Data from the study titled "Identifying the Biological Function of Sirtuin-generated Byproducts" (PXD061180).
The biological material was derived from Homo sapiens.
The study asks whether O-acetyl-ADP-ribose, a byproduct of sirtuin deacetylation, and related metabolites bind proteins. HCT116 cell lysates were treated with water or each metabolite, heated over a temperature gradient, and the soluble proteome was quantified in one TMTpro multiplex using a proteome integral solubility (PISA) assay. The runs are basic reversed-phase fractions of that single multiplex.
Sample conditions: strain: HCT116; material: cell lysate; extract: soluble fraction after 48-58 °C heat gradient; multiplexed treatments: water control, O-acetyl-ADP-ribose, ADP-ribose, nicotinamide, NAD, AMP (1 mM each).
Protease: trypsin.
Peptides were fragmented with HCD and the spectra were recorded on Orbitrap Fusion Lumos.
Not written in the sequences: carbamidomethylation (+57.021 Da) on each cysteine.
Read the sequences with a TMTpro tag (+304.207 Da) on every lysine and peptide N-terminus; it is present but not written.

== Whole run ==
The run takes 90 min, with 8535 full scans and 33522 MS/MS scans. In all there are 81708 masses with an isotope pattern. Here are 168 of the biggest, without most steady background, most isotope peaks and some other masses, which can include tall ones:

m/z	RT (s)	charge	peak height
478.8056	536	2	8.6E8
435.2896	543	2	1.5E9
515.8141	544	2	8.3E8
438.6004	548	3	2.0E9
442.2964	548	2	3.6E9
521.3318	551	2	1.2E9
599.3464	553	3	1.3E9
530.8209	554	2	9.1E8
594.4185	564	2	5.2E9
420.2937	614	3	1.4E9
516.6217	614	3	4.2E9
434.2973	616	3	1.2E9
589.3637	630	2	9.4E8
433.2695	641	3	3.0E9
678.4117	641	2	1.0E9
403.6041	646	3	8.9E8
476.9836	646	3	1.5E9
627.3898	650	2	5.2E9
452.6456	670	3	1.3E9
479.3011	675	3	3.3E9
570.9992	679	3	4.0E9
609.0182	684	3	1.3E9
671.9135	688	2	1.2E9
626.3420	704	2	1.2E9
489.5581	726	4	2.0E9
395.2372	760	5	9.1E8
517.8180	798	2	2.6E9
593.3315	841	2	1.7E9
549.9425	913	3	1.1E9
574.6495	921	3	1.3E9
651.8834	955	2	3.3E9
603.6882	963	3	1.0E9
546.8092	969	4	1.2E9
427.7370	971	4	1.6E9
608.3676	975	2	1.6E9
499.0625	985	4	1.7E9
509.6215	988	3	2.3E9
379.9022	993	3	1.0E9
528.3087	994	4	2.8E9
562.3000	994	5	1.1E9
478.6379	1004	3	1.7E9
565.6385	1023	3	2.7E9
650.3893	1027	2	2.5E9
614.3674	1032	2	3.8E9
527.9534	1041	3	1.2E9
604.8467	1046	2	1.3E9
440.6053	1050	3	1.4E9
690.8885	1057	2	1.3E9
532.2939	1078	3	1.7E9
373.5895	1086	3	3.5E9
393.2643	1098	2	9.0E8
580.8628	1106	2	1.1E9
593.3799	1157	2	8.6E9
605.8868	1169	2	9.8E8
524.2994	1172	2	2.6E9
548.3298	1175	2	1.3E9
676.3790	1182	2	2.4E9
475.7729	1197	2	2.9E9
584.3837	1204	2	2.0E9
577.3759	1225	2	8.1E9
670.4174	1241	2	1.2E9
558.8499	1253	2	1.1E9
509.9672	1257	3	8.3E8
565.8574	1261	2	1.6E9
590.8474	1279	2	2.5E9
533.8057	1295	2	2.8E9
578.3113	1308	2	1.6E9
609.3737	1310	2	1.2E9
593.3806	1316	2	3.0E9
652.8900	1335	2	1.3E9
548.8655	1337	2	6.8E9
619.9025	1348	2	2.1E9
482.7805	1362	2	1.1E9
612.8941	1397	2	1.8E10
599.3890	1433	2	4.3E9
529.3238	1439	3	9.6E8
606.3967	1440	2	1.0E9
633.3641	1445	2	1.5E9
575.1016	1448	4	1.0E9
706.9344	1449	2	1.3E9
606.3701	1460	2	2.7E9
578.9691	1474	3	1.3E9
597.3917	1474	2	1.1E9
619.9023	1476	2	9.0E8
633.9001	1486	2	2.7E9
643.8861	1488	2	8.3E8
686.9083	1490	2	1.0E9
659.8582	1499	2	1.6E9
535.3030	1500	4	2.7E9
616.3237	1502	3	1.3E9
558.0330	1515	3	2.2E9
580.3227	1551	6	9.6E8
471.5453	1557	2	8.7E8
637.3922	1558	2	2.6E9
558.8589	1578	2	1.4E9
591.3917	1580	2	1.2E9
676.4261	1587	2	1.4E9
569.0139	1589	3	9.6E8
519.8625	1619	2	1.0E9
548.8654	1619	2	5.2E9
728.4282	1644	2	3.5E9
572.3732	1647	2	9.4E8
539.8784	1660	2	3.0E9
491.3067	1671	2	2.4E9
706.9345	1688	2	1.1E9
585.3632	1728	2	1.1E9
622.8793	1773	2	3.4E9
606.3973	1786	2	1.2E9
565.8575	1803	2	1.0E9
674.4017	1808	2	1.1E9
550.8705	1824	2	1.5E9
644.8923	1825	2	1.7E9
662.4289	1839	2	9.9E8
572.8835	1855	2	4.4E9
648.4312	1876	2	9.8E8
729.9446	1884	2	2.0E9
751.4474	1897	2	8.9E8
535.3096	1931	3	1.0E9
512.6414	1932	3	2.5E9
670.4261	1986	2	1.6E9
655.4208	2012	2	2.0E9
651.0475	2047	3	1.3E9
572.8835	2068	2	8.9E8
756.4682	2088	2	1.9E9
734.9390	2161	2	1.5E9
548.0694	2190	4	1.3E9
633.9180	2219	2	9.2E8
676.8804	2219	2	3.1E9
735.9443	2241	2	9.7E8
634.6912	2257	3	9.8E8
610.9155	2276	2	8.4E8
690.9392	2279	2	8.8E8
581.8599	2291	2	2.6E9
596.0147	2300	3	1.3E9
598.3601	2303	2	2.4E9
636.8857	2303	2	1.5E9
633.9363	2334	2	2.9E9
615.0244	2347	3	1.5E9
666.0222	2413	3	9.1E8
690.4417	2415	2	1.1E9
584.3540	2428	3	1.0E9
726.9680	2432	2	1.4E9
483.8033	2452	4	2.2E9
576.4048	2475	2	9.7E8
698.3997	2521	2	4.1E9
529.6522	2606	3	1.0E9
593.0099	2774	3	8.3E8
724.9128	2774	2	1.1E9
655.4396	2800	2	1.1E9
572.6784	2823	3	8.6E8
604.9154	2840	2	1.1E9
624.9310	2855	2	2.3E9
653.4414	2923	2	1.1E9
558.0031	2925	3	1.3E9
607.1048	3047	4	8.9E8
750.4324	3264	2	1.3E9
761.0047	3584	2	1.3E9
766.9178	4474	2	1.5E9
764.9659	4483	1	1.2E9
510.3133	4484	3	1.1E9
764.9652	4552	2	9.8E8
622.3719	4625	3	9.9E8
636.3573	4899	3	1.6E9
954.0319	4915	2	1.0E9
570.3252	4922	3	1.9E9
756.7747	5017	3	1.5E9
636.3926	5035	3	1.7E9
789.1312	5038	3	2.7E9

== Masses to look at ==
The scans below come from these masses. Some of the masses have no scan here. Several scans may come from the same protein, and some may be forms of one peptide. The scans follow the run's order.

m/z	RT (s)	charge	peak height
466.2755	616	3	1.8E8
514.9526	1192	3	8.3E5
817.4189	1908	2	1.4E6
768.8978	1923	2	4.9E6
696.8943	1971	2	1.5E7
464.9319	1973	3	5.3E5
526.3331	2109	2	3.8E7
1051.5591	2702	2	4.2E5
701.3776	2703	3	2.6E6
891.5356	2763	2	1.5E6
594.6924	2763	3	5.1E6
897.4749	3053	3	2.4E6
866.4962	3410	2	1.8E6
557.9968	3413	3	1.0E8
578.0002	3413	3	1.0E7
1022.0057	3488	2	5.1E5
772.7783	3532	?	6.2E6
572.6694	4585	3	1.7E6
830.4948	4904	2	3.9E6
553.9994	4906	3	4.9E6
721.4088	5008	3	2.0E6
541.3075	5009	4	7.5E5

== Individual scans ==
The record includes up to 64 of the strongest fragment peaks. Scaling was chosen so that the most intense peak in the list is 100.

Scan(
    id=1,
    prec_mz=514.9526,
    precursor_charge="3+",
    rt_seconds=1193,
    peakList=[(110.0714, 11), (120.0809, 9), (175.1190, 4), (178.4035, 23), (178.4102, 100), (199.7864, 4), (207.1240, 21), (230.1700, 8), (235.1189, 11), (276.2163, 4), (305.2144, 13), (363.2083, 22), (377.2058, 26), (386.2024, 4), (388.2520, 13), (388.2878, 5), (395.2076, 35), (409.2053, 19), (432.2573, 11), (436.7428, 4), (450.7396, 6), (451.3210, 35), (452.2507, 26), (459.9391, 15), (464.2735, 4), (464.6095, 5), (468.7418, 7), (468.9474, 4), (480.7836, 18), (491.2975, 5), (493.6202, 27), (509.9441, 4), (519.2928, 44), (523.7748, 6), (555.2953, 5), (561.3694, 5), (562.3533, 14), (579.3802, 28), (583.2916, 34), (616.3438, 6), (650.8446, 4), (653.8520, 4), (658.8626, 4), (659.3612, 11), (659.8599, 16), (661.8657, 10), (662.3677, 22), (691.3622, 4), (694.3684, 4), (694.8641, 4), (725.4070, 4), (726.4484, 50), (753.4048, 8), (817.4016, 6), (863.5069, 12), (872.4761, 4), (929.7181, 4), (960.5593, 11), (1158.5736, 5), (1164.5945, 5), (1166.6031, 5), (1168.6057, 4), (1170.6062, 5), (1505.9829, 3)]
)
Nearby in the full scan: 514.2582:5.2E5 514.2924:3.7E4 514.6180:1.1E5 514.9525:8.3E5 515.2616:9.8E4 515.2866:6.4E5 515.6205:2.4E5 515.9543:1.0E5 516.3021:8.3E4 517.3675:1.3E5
Fragment annotation:
110.0714 immonium H
120.0809 immonium F
305.2144 tag ion
409.2053 b4++
432.2573 y4++
451.3210 y1+
452.2507 b1+
480.7836 y5++
493.6202 precursor-CH4SO+++
519.2928 b2-CH4SO+
555.2953 a2+
561.3694 y2-H2O+
562.3533 y2-NH3+
579.3802 y2+
583.2916 b2+
616.3438 b3-CH4SO+
726.4484 y3+
753.4048 b4-CH4SO+
817.4016 b4+
863.5069 y4+
960.5593 y5+
Candidate sequences:
1. M(+15.99)MPHFQK (confidence 99%)
Source protein: Protein disulfide-isomerase A5 (PDIA5, Q14554)

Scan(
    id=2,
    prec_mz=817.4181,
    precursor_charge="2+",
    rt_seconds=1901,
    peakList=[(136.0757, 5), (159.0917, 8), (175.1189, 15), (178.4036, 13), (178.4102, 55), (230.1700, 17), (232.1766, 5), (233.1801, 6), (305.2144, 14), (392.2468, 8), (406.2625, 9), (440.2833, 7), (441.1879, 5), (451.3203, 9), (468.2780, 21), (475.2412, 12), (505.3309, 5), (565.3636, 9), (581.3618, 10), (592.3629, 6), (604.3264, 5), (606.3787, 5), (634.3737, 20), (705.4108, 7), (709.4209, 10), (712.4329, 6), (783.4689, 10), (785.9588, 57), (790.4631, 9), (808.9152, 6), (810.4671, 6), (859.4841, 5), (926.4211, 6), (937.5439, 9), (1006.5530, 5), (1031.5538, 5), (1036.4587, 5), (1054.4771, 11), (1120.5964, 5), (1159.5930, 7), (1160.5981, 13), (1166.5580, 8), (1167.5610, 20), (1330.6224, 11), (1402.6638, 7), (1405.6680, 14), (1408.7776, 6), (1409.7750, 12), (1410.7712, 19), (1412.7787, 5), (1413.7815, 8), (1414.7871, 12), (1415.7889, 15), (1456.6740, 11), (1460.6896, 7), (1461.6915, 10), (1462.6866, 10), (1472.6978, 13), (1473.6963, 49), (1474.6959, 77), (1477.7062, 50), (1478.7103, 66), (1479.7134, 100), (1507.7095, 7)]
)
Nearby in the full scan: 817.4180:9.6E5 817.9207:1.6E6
Fragment annotation:
136.0757 immonium Y
159.0917 immonium W
175.1189 y1+
305.2144 tag ion
440.2833 a1+
468.2780 b1+
475.2412 y3+
581.3618 b2+
709.4209 b3+
810.4671 b4+
1159.5930 b7+
1166.5580 y9+
Candidate sequences:
1. YLQTYGEWNR (confidence 90%)
Source protein: WD repeat-containing protein 11 (WDR11, Q9BZH6)
Likely interfering peptide: TLDAM(+15.99)AFNK, charge 2, m/z 817.96; its peaks: y1+ 451.3203, y2+ 565.3636, b3+ 634.3737, b4+ 705.4108, y3+ 712.4329, y4+ 783.4689

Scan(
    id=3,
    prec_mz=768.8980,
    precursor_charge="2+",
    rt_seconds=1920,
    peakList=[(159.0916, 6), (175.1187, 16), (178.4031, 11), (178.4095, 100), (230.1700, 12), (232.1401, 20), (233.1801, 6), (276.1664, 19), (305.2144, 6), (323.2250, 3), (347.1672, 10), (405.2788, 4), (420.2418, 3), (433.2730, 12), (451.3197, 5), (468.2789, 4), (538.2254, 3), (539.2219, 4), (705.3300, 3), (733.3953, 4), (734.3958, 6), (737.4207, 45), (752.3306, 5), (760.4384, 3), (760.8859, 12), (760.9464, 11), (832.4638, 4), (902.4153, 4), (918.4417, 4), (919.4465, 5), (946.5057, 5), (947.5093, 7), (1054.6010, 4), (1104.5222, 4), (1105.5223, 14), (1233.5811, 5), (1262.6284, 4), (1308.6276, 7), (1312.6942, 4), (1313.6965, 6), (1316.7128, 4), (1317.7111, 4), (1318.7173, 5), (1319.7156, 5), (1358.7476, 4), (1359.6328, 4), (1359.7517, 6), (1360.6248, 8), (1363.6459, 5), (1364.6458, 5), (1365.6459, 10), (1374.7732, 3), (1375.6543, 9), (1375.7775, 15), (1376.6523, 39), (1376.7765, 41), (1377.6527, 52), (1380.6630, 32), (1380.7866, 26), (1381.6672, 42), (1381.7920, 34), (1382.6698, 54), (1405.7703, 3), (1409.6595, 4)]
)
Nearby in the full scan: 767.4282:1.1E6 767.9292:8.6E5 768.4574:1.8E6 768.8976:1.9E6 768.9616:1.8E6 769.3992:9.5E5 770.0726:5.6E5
Fragment annotation:
159.0916 immonium W
175.1187 y1+
276.1664 y2+
305.2144 tag ion
405.2788 a1+
433.2730 b1+
705.3300 y5+
733.3953 b3+
832.4638 b4+
918.4417 y7+
919.4465 y7+ isotope
946.5057 b5+
1104.5222 y8+
Candidate sequences:
1. QWNVNWETR (confidence 90%)
Source protein: Fermitin family homolog 1 (FERMT1, Q9BQL6)

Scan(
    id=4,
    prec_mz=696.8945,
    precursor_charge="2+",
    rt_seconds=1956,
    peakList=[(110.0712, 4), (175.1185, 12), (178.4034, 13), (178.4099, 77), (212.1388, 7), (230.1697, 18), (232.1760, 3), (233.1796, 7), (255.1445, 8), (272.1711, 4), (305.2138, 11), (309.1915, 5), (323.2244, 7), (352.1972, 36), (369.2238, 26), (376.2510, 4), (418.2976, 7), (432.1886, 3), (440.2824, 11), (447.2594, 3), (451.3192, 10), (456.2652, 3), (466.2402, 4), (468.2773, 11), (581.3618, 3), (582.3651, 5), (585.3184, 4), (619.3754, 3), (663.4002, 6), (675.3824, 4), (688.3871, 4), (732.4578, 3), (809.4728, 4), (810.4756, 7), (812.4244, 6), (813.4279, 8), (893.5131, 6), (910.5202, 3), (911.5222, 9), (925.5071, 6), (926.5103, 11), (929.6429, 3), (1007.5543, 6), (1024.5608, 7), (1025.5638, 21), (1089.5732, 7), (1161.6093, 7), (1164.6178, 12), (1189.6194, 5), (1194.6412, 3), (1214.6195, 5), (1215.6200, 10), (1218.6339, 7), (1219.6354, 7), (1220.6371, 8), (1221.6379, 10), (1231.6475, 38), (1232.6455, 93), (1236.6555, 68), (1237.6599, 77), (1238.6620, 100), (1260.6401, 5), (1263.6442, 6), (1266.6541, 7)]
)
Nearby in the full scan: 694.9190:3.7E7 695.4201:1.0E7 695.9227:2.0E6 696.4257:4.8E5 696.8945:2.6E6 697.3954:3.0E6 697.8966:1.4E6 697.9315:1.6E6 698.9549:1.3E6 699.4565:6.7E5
Fragment annotation:
175.1185 y1+
255.1445 y2-NH3+
272.1711 y2+
305.2138 tag ion
352.1972 y3-NH3+
369.2238 y3+
440.2824 a1+
466.2402 y4-NH3+
468.2773 b1+
581.3618 b2+
809.4728 b4+
812.4244 y7+
910.5202 b5+
925.5071 y8+
1024.5608 b6+
Candidate sequences:
1. YLDITNPPR (confidence 99%)
Source protein: NADPH--cytochrome P450 reductase (POR, P16435)

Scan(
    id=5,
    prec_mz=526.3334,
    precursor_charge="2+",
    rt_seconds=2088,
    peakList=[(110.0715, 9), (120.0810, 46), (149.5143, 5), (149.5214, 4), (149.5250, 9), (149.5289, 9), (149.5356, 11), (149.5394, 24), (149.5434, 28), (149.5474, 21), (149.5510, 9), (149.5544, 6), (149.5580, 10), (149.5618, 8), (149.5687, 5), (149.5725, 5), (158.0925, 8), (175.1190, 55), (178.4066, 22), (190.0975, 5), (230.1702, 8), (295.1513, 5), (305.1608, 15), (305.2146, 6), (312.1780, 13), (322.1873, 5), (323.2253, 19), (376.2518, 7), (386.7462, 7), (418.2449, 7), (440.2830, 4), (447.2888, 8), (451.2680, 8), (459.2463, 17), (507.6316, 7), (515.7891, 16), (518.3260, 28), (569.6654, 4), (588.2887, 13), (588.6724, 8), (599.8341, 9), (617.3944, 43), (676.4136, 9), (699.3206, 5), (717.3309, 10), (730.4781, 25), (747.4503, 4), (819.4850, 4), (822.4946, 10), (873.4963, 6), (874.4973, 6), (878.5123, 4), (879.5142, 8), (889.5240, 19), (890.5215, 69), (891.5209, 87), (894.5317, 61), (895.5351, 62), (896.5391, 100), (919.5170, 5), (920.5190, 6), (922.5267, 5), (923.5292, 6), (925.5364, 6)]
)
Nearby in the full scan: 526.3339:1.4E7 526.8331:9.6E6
Fragment annotation:
120.0810 immonium F
158.0925 y1-NH3+
175.1190 y1+
305.2146 tag ion
376.2518 b1+
447.2888 b2+
518.3260 b3+
676.4136 y6+
Candidate sequences:
1. AAAFVLR (confidence 65%)
2. AAAVFLR (confidence 15%)
Two adjacent residues could be the other way round.
Source protein: Sperm-associated antigen 6 (SPAG6, O75602), if the peptide is right

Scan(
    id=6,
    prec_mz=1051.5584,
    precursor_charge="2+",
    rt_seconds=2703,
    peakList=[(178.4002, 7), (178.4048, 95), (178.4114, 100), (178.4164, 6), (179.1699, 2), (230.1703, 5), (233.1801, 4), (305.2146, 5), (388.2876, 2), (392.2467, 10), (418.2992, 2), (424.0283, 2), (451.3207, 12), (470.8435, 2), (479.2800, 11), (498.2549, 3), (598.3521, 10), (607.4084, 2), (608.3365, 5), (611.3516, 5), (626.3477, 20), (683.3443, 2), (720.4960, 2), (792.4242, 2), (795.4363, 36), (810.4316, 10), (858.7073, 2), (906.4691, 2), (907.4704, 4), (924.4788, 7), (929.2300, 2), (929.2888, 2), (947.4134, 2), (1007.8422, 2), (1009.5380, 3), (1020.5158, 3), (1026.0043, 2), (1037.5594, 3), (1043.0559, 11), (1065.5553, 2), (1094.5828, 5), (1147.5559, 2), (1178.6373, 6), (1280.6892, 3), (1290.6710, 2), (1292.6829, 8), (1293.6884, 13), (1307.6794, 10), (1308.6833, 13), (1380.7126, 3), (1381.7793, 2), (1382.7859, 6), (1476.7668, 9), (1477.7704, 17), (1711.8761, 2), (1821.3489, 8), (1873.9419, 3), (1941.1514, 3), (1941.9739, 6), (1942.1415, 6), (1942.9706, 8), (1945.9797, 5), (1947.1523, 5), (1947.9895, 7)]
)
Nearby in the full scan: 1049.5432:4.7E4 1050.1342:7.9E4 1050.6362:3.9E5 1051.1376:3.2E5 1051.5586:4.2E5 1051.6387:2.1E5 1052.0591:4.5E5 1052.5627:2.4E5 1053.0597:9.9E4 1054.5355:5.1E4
Fragment annotation:
305.2146 tag ion
392.2467 b1+
451.3207 y1+
479.2800 b2+
498.2549 int(PTGLE)
598.3521 a3+
608.3365 b3-H2O+
611.3516 y2+
626.3477 b3+
792.4242 b5-H2O+
795.4363 y4+
810.4316 b5+
906.4691 y5-H2O+
924.4788 y5+
1037.5594 y6+
1065.5553 b8+
1094.5828 y7+
1178.6373 b9+
1292.6829 y9+
1307.6794 b10+
1308.6833 b10+ isotope
1476.7668 y11+
Candidate sequences:
1. SSFPSPTGLEPSCK (confidence 99%)
Source protein: E3 ubiquitin-protein ligase rififylin (RFFL, Q8WZ73)

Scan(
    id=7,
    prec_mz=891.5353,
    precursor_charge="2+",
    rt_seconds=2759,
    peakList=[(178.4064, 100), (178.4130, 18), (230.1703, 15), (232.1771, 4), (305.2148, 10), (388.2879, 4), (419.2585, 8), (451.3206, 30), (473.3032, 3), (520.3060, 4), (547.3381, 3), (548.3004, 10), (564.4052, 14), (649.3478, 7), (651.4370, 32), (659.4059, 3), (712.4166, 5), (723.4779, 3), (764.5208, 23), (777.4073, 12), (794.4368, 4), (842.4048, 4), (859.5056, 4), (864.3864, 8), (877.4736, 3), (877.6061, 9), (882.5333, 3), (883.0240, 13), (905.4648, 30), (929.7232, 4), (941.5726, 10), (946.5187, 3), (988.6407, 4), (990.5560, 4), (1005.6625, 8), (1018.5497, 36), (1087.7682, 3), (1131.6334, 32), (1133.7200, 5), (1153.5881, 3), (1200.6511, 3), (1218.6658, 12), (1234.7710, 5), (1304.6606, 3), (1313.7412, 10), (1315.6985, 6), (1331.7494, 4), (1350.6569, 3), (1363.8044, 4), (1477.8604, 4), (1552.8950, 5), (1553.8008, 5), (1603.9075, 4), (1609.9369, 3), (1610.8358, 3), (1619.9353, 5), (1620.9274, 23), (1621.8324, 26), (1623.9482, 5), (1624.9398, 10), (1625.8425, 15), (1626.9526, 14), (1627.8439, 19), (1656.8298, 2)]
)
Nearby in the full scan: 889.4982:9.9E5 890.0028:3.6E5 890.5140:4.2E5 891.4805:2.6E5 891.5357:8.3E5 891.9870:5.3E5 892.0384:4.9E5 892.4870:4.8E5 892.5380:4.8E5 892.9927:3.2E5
Fragment annotation:
305.2148 tag ion
419.2585 b1+
451.3206 y1+
520.3060 a2+
548.3004 b2+
564.4052 y2+
649.3478 b3+
651.4370 y3+
764.5208 y4+
777.4073 b4+
877.4736 a5+
877.6061 y5+
882.5333 precursor-H2O++
883.0240 precursor-NH3++
905.4648 b5+
988.6407 y6-NH3+
990.5560 a6+
1005.6625 y6+
1018.5497 b6+
1131.6334 b7+
1133.7200 y7+
1200.6511 b8-H2O+
1218.6658 b8+
1234.7710 y8+
1313.7412 b9-H2O+
1331.7494 b9+
1363.8044 y9+
Candidate sequences:
1. NETQQIISLK (confidence 99%)
Source protein: RUN and FYVE domain-containing protein 2 (RUFY2, Q8WXA3)

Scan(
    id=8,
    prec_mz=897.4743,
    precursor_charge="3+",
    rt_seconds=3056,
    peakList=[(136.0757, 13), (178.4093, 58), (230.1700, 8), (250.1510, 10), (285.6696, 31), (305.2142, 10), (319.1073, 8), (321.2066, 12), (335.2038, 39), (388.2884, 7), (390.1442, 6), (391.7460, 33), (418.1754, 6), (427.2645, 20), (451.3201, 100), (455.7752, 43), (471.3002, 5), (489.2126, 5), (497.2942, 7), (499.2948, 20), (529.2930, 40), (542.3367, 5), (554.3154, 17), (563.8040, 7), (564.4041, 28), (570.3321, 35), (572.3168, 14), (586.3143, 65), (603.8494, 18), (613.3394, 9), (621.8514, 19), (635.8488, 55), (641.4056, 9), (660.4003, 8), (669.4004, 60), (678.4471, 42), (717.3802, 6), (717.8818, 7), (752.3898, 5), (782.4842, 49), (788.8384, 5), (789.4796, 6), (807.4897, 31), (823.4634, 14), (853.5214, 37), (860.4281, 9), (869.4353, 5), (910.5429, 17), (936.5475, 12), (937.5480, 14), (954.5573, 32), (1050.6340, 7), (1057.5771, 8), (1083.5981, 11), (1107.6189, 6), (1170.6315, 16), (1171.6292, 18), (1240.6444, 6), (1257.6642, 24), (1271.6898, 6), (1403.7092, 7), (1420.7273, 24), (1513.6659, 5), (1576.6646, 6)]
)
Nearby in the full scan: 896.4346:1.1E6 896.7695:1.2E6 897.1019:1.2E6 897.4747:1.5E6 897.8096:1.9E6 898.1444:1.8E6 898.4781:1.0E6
Fragment annotation:
136.0757 immonium Y
250.1510 b2++
285.6696 b3++
305.2142 tag ion
319.1073 int(GM(+15.99)N)
335.2038 b4++
390.1442 int(AGM(+15.99)N)
391.7460 b5++
418.1754 int(GM(+15.99)NV)
427.2645 b6++
451.3201 y1+
455.7752 b7++
471.3002 a2+
499.2948 b2+
529.2930 b8++
542.3367 a3+
564.4041 y2+
570.3321 b3+
586.3143 b9++
635.8488 b10++
641.4056 a4+
669.4004 b4+
678.4471 y3+
717.3802 b11++
717.8818 b11++ isotope
752.3898 b12-NH3++
782.4842 b5+
789.4796 y4-H2O+
807.4897 y4+
853.5214 b6+
860.4281 b14-NH3++
910.5429 b7+
936.5475 y5-H2O+
937.5480 y5-H2O+ isotope
954.5573 y5+
1057.5771 b8+
1083.5981 y6+
1107.6189 b9-CH4SO+
1170.6315 y7+
1171.6292 b9+
1240.6444 y8-NH3+
1257.6642 y8+
1403.7092 y9-NH3+
1420.7273 y9+
Candidate sequences:
1. GHAVLAGM(+15.99)NVYSSEFENIK (confidence 99%)
Source protein: Protein disulfide-isomerase A5 (PDIA5, Q14554)

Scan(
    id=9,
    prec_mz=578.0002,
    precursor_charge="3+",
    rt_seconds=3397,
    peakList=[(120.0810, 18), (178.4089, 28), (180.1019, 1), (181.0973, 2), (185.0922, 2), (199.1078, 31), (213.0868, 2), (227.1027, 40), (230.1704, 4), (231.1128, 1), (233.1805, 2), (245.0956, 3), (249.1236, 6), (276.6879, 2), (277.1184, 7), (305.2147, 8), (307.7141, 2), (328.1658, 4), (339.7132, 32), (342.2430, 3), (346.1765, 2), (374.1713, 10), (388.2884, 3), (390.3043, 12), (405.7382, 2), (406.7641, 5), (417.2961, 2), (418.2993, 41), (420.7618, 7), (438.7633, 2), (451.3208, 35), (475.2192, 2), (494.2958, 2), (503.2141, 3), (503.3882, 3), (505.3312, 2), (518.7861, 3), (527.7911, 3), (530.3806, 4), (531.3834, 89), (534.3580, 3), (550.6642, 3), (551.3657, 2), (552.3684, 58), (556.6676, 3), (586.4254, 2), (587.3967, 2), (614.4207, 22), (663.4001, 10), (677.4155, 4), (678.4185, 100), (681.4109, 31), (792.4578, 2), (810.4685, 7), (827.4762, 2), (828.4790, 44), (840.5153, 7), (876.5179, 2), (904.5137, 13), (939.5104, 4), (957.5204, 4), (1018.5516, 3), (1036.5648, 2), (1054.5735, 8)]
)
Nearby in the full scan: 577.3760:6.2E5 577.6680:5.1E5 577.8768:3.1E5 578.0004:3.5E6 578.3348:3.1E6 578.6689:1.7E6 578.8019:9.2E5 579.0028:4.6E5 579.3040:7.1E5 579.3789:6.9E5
Fragment annotation:
120.0810 immonium F
199.1078 int(PE-CO)
227.1027 int(PE)
245.0956 int(M(+15.99)P)
249.1236 int(EF-CO)
276.6879 y2++
277.1184 int(EF)
305.2147 tag ion
374.1713 int(PEF)
390.3043 a1+
405.7382 y4-H2O++
418.2993 b1+
451.3208 y1+
503.2141 int(PEFE)
503.3882 a2+
518.7861 y6-H2O++
527.7911 y6++
531.3834 b2+
534.3580 y2-H2O+
552.3684 y2+
556.6676 precursor-CH4SO+++
614.4207 b3-CH4SO+
663.4001 y3-H2O+
678.4185 b3+
681.4109 y3+
810.4685 y4-H2O+
828.4790 y4+
840.5153 b5-CH4SO+
876.5179 a5+
904.5137 b5+
939.5104 y5-H2O+
957.5204 y5+
1036.5648 y6-H2O+
1054.5735 y6+
Candidate sequences:
1. IIM(+15.99)PEFETK (confidence 99%)
Source protein: Tyrosine-protein phosphatase non-receptor type 11 (PTPN11, Q06124)

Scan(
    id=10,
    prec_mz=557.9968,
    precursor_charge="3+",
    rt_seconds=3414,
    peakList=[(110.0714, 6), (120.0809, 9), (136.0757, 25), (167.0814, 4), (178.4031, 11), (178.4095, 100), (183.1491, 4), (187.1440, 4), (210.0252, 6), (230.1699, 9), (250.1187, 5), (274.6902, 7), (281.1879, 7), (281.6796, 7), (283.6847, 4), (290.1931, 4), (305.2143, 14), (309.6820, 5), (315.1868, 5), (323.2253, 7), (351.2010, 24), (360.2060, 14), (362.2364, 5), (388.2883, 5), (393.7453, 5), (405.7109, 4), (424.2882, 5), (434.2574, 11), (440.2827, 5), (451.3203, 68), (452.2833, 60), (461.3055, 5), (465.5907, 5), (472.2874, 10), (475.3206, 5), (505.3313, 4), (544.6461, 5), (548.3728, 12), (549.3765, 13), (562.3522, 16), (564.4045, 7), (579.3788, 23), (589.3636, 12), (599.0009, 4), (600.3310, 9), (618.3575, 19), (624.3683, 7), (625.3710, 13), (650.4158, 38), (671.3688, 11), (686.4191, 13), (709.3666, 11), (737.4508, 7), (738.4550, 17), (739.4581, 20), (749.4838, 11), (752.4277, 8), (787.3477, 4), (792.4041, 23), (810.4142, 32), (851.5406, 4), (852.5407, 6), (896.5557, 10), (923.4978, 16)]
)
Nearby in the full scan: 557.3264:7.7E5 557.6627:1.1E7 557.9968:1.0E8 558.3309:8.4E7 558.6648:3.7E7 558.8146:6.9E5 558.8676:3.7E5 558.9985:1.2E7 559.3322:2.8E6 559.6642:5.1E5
Fragment annotation:
120.0809 immonium F
281.6796 y2-NH3++
290.1931 y2++
305.2143 tag ion
424.2882 a1+
451.3203 y1+
452.2833 b1+
562.3522 y2-NH3+
579.3788 y2+
650.4158 y3+
709.3666 b3+
749.4838 y4+
792.4041 b4-H2O+
810.4142 b4+
923.4978 b5+
Candidate sequences:
1. FPCTLVAQK (confidence 99%)
Source protein: Inosine triphosphate pyrophosphatase (ITPA, Q9BY32)

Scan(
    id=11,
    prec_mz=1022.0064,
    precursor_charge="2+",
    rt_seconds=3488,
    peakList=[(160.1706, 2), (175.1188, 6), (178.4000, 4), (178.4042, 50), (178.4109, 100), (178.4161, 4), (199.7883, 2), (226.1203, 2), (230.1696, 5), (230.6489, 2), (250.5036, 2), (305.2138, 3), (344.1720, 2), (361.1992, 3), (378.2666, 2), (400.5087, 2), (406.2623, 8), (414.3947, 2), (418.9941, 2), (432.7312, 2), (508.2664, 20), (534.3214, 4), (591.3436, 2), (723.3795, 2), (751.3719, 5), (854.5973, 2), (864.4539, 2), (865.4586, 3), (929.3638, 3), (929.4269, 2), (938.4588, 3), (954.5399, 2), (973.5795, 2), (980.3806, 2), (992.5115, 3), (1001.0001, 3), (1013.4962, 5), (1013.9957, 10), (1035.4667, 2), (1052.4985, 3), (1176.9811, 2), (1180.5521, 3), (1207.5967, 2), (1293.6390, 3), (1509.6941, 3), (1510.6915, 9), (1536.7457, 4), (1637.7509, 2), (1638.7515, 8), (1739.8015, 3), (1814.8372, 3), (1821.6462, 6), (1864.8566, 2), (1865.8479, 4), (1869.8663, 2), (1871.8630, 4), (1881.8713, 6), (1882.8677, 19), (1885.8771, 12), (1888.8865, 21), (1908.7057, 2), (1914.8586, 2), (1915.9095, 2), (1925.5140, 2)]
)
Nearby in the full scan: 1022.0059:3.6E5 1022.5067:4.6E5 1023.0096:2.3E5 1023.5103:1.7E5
Fragment annotation:
175.1188 y1+
305.2138 tag ion
344.1720 y2-NH3+
361.1992 y2+
378.2666 a1+
406.2623 b1+
508.2664 y3+
534.3214 b2+
591.3436 b3+
723.3795 a4+
751.3719 b4+
864.4539 b5+
865.4586 b5+ isotope
992.5115 b6+
1013.4962 precursor-NH3++
1013.9957 precursor-NH3++ isotope
1207.5967 b8+
1509.6941 y12+
1637.7509 y13+
Candidate sequences:
1. TQGCLQNTVNDFWR (confidence 99%)
Source protein: Tyrosine-protein phosphatase non-receptor type 11 (PTPN11, Q06124)

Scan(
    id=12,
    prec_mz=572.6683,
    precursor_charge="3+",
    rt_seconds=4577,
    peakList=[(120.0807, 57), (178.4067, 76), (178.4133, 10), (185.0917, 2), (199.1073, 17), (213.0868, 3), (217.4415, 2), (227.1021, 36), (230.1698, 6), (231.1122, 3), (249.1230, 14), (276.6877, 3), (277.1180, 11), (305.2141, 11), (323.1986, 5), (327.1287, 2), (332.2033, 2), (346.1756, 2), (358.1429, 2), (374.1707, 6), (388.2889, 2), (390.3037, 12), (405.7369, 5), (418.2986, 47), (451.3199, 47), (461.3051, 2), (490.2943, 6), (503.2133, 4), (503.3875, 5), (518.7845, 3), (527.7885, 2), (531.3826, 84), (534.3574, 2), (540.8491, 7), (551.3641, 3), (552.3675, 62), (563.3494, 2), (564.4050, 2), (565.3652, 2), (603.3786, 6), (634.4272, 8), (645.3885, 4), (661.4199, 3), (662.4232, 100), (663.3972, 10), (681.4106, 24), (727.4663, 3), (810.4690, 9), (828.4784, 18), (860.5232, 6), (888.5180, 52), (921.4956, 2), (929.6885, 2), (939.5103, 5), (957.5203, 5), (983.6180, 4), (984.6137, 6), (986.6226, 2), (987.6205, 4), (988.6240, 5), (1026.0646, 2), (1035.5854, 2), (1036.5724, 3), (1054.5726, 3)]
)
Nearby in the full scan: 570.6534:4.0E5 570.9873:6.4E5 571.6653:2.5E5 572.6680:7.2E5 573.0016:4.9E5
Compared with scan 9, this peptide measures about 16.00 Da lighter. The peaks in common include scan 9's y1+, y2+, y2++, y3+, y4+, y5+, y6+ and y6++. Shifted by that mass: scan 9's b3+ to 662.4232, b5+ to 888.5180.
Fragment annotation:
120.0807 immonium F
199.1073 int(PE-CO)
227.1021 int(PE)
249.1230 int(EF-CO)
276.6877 y2++
277.1180 int(EF)
305.2141 tag ion
332.2033 y3-H2O++
358.1429 int(MPE)
374.1707 int(PEF)
390.3037 a1+
405.7369 y4-H2O++
418.2986 b1+
451.3199 y1+
503.2133 int(PEFE)
503.3875 a2+
518.7845 y6-H2O++
527.7885 y6++
531.3826 b2+
534.3574 y2-H2O+
552.3675 y2+
634.4272 a3+
662.4232 b3+
663.3972 y3-H2O+
681.4106 y3+
810.4690 y4-H2O+
828.4784 y4+
860.5232 a5+
888.5180 b5+
939.5103 y5-H2O+
957.5203 y5+
1035.5854 b6+
1036.5724 y6-H2O+
1054.5726 y6+
Candidate sequences:
1. IIMPEFETK (confidence 99%)
Source protein: Tyrosine-protein phosphatase non-receptor type 11 (PTPN11, Q06124)

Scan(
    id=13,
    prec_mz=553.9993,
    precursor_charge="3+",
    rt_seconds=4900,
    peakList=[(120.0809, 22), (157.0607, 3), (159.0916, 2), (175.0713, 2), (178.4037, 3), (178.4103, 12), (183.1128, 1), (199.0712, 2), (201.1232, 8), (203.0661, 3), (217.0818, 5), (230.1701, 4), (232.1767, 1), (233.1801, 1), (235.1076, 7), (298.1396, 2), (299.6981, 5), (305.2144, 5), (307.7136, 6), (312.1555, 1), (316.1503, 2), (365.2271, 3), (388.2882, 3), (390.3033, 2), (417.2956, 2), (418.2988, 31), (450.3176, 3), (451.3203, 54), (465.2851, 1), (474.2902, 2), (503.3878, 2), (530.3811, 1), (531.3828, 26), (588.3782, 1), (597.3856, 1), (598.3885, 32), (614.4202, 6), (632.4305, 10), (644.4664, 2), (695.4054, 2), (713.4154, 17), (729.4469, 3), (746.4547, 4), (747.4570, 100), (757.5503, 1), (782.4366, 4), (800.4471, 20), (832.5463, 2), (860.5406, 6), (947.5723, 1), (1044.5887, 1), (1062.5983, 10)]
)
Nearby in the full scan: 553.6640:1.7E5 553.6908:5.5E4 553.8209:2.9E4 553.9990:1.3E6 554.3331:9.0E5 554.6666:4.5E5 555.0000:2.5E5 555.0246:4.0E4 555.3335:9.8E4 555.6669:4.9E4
Fragment annotation:
120.0809 immonium F
175.0713 int(SD-CO)
183.1128 int(IS-H2O)
199.0712 int(TD-H2O)
201.1232 int(IS)
203.0661 int(SD)
217.0818 int(TD)
298.1396 int(DIS-H2O)
299.6981 y2++
305.2144 tag ion
316.1503 int(DIS)
390.3033 a1+
418.2988 b1+
451.3203 y1+
503.3878 a2+
531.3828 b2+
598.3885 y2+
614.4202 b3-H2O+
632.4305 b3+
695.4054 y3-H2O+
713.4154 y3+
729.4469 b4-H2O+
747.4570 b4+
782.4366 y4-H2O+
800.4471 y4+
832.5463 a5+
860.5406 b5+
947.5723 b6+
1044.5887 b7-H2O+
1062.5983 b7+
Candidate sequences:
1. LITDISDFK (confidence 99%)
Source protein: Kynurenine--oxoglutarate transaminase 1 (KYAT1, Q16773)

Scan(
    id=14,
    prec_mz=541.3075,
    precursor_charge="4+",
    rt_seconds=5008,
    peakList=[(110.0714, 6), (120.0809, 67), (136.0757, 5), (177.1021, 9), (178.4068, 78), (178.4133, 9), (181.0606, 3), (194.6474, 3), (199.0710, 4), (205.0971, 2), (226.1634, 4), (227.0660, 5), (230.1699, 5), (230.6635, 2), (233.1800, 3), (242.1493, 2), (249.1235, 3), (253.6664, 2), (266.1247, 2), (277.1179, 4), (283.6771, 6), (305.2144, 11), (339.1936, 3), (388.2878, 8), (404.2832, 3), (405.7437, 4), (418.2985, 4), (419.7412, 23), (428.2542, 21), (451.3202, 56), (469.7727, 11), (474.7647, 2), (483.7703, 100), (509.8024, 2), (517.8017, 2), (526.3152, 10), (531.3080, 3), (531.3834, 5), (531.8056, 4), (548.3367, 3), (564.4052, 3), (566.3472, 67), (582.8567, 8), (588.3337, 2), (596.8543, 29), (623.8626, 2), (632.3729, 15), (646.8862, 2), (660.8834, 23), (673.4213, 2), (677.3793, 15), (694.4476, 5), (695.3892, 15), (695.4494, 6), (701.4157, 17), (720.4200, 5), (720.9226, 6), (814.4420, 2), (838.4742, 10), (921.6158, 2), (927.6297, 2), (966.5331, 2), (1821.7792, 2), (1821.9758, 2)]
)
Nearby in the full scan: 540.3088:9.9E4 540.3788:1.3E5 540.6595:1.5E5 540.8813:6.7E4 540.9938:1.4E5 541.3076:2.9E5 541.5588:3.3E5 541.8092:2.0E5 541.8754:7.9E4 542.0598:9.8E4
Fragment annotation:
110.0714 immonium H
120.0809 immonium F
177.1021 int(GF-CO)
205.0971 int(GF)
226.1634 y1++
242.1493 int(QL)
249.1235 int(FE-CO)
266.1247 int(HQ)
277.1179 int(FE)
283.6771 y2++
305.2144 tag ion
339.1936 y3-H2O++
419.7412 b5++
451.3202 y1+
474.7647 b6-H2O++
483.7703 b6++
531.3080 b2+
548.3367 y2-H2O+
566.3472 y2+
588.3337 b3+
596.8543 b8++
623.8626 b9-NH3++
632.3729 b9++
660.8834 b10++
673.4213 a4+
677.3793 y3-H2O+
695.3892 y3+
701.4157 b4+
838.4742 b5+
966.5331 b6+
Candidate sequences:
1. PEGLHQLLAGFEDK (confidence 99%)
Source protein: Inosine triphosphate pyrophosphatase (ITPA, Q9BY32)

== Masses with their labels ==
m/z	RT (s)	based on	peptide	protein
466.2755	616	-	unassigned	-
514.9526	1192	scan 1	M(+15.99)MPHFQK	PDIA5
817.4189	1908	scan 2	YLQTYGEWNR	WDR11
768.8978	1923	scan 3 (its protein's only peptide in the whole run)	QWNVNWETR	FERMT1 (rests on one peptide)
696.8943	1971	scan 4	YLDITNPPR	POR
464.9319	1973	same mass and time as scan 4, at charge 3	YLDITNPPR	POR
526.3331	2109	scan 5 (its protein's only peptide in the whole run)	AAAFVLR (uncertain)	SPAG6, if the peptide is right (rests on one peptide)
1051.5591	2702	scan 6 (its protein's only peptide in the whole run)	SSFPSPTGLEPSCK	RFFL (rests on one peptide)
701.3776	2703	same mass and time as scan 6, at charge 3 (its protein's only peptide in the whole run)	SSFPSPTGLEPSCK	RFFL (rests on one peptide)
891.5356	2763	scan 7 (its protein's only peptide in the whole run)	NETQQIISLK	RUFY2 (rests on one peptide)
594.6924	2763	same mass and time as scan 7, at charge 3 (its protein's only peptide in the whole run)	NETQQIISLK	RUFY2 (rests on one peptide)
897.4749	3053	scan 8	GHAVLAGM(+15.99)NVYSSEFENIK	PDIA5
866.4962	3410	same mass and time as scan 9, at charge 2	IIM(+15.99)PEFETK	PTPN11
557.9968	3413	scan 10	FPCTLVAQK	ITPA
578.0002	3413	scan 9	IIM(+15.99)PEFETK	PTPN11
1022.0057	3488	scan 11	TQGCLQNTVNDFWR	PTPN11
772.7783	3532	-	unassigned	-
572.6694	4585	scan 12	IIMPEFETK	PTPN11
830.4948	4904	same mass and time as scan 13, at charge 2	LITDISDFK	KYAT1
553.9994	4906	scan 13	LITDISDFK	KYAT1
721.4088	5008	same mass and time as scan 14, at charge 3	PEGLHQLLAGFEDK	ITPA
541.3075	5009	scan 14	PEGLHQLLAGFEDK	ITPA

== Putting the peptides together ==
- Scans 1 and 8: 2 peptides of Protein disulfide-isomerase A5 (PDIA5, Q14554). These scans cover residues 188-194 and 201-219 of its 519 residues.
- Scans 9, 11 and 12: 2 peptides of Tyrosine-protein phosphatase non-receptor type 11 (PTPN11, Q06124). These scans cover residues 309-317 and 330-343 of its 593 residues.
- Scans 10 and 14: 2 peptides of Inosine triphosphate pyrophosphatase (ITPA, Q9BY32). These scans cover residues 31-39 and 97-110 of its 194 residues.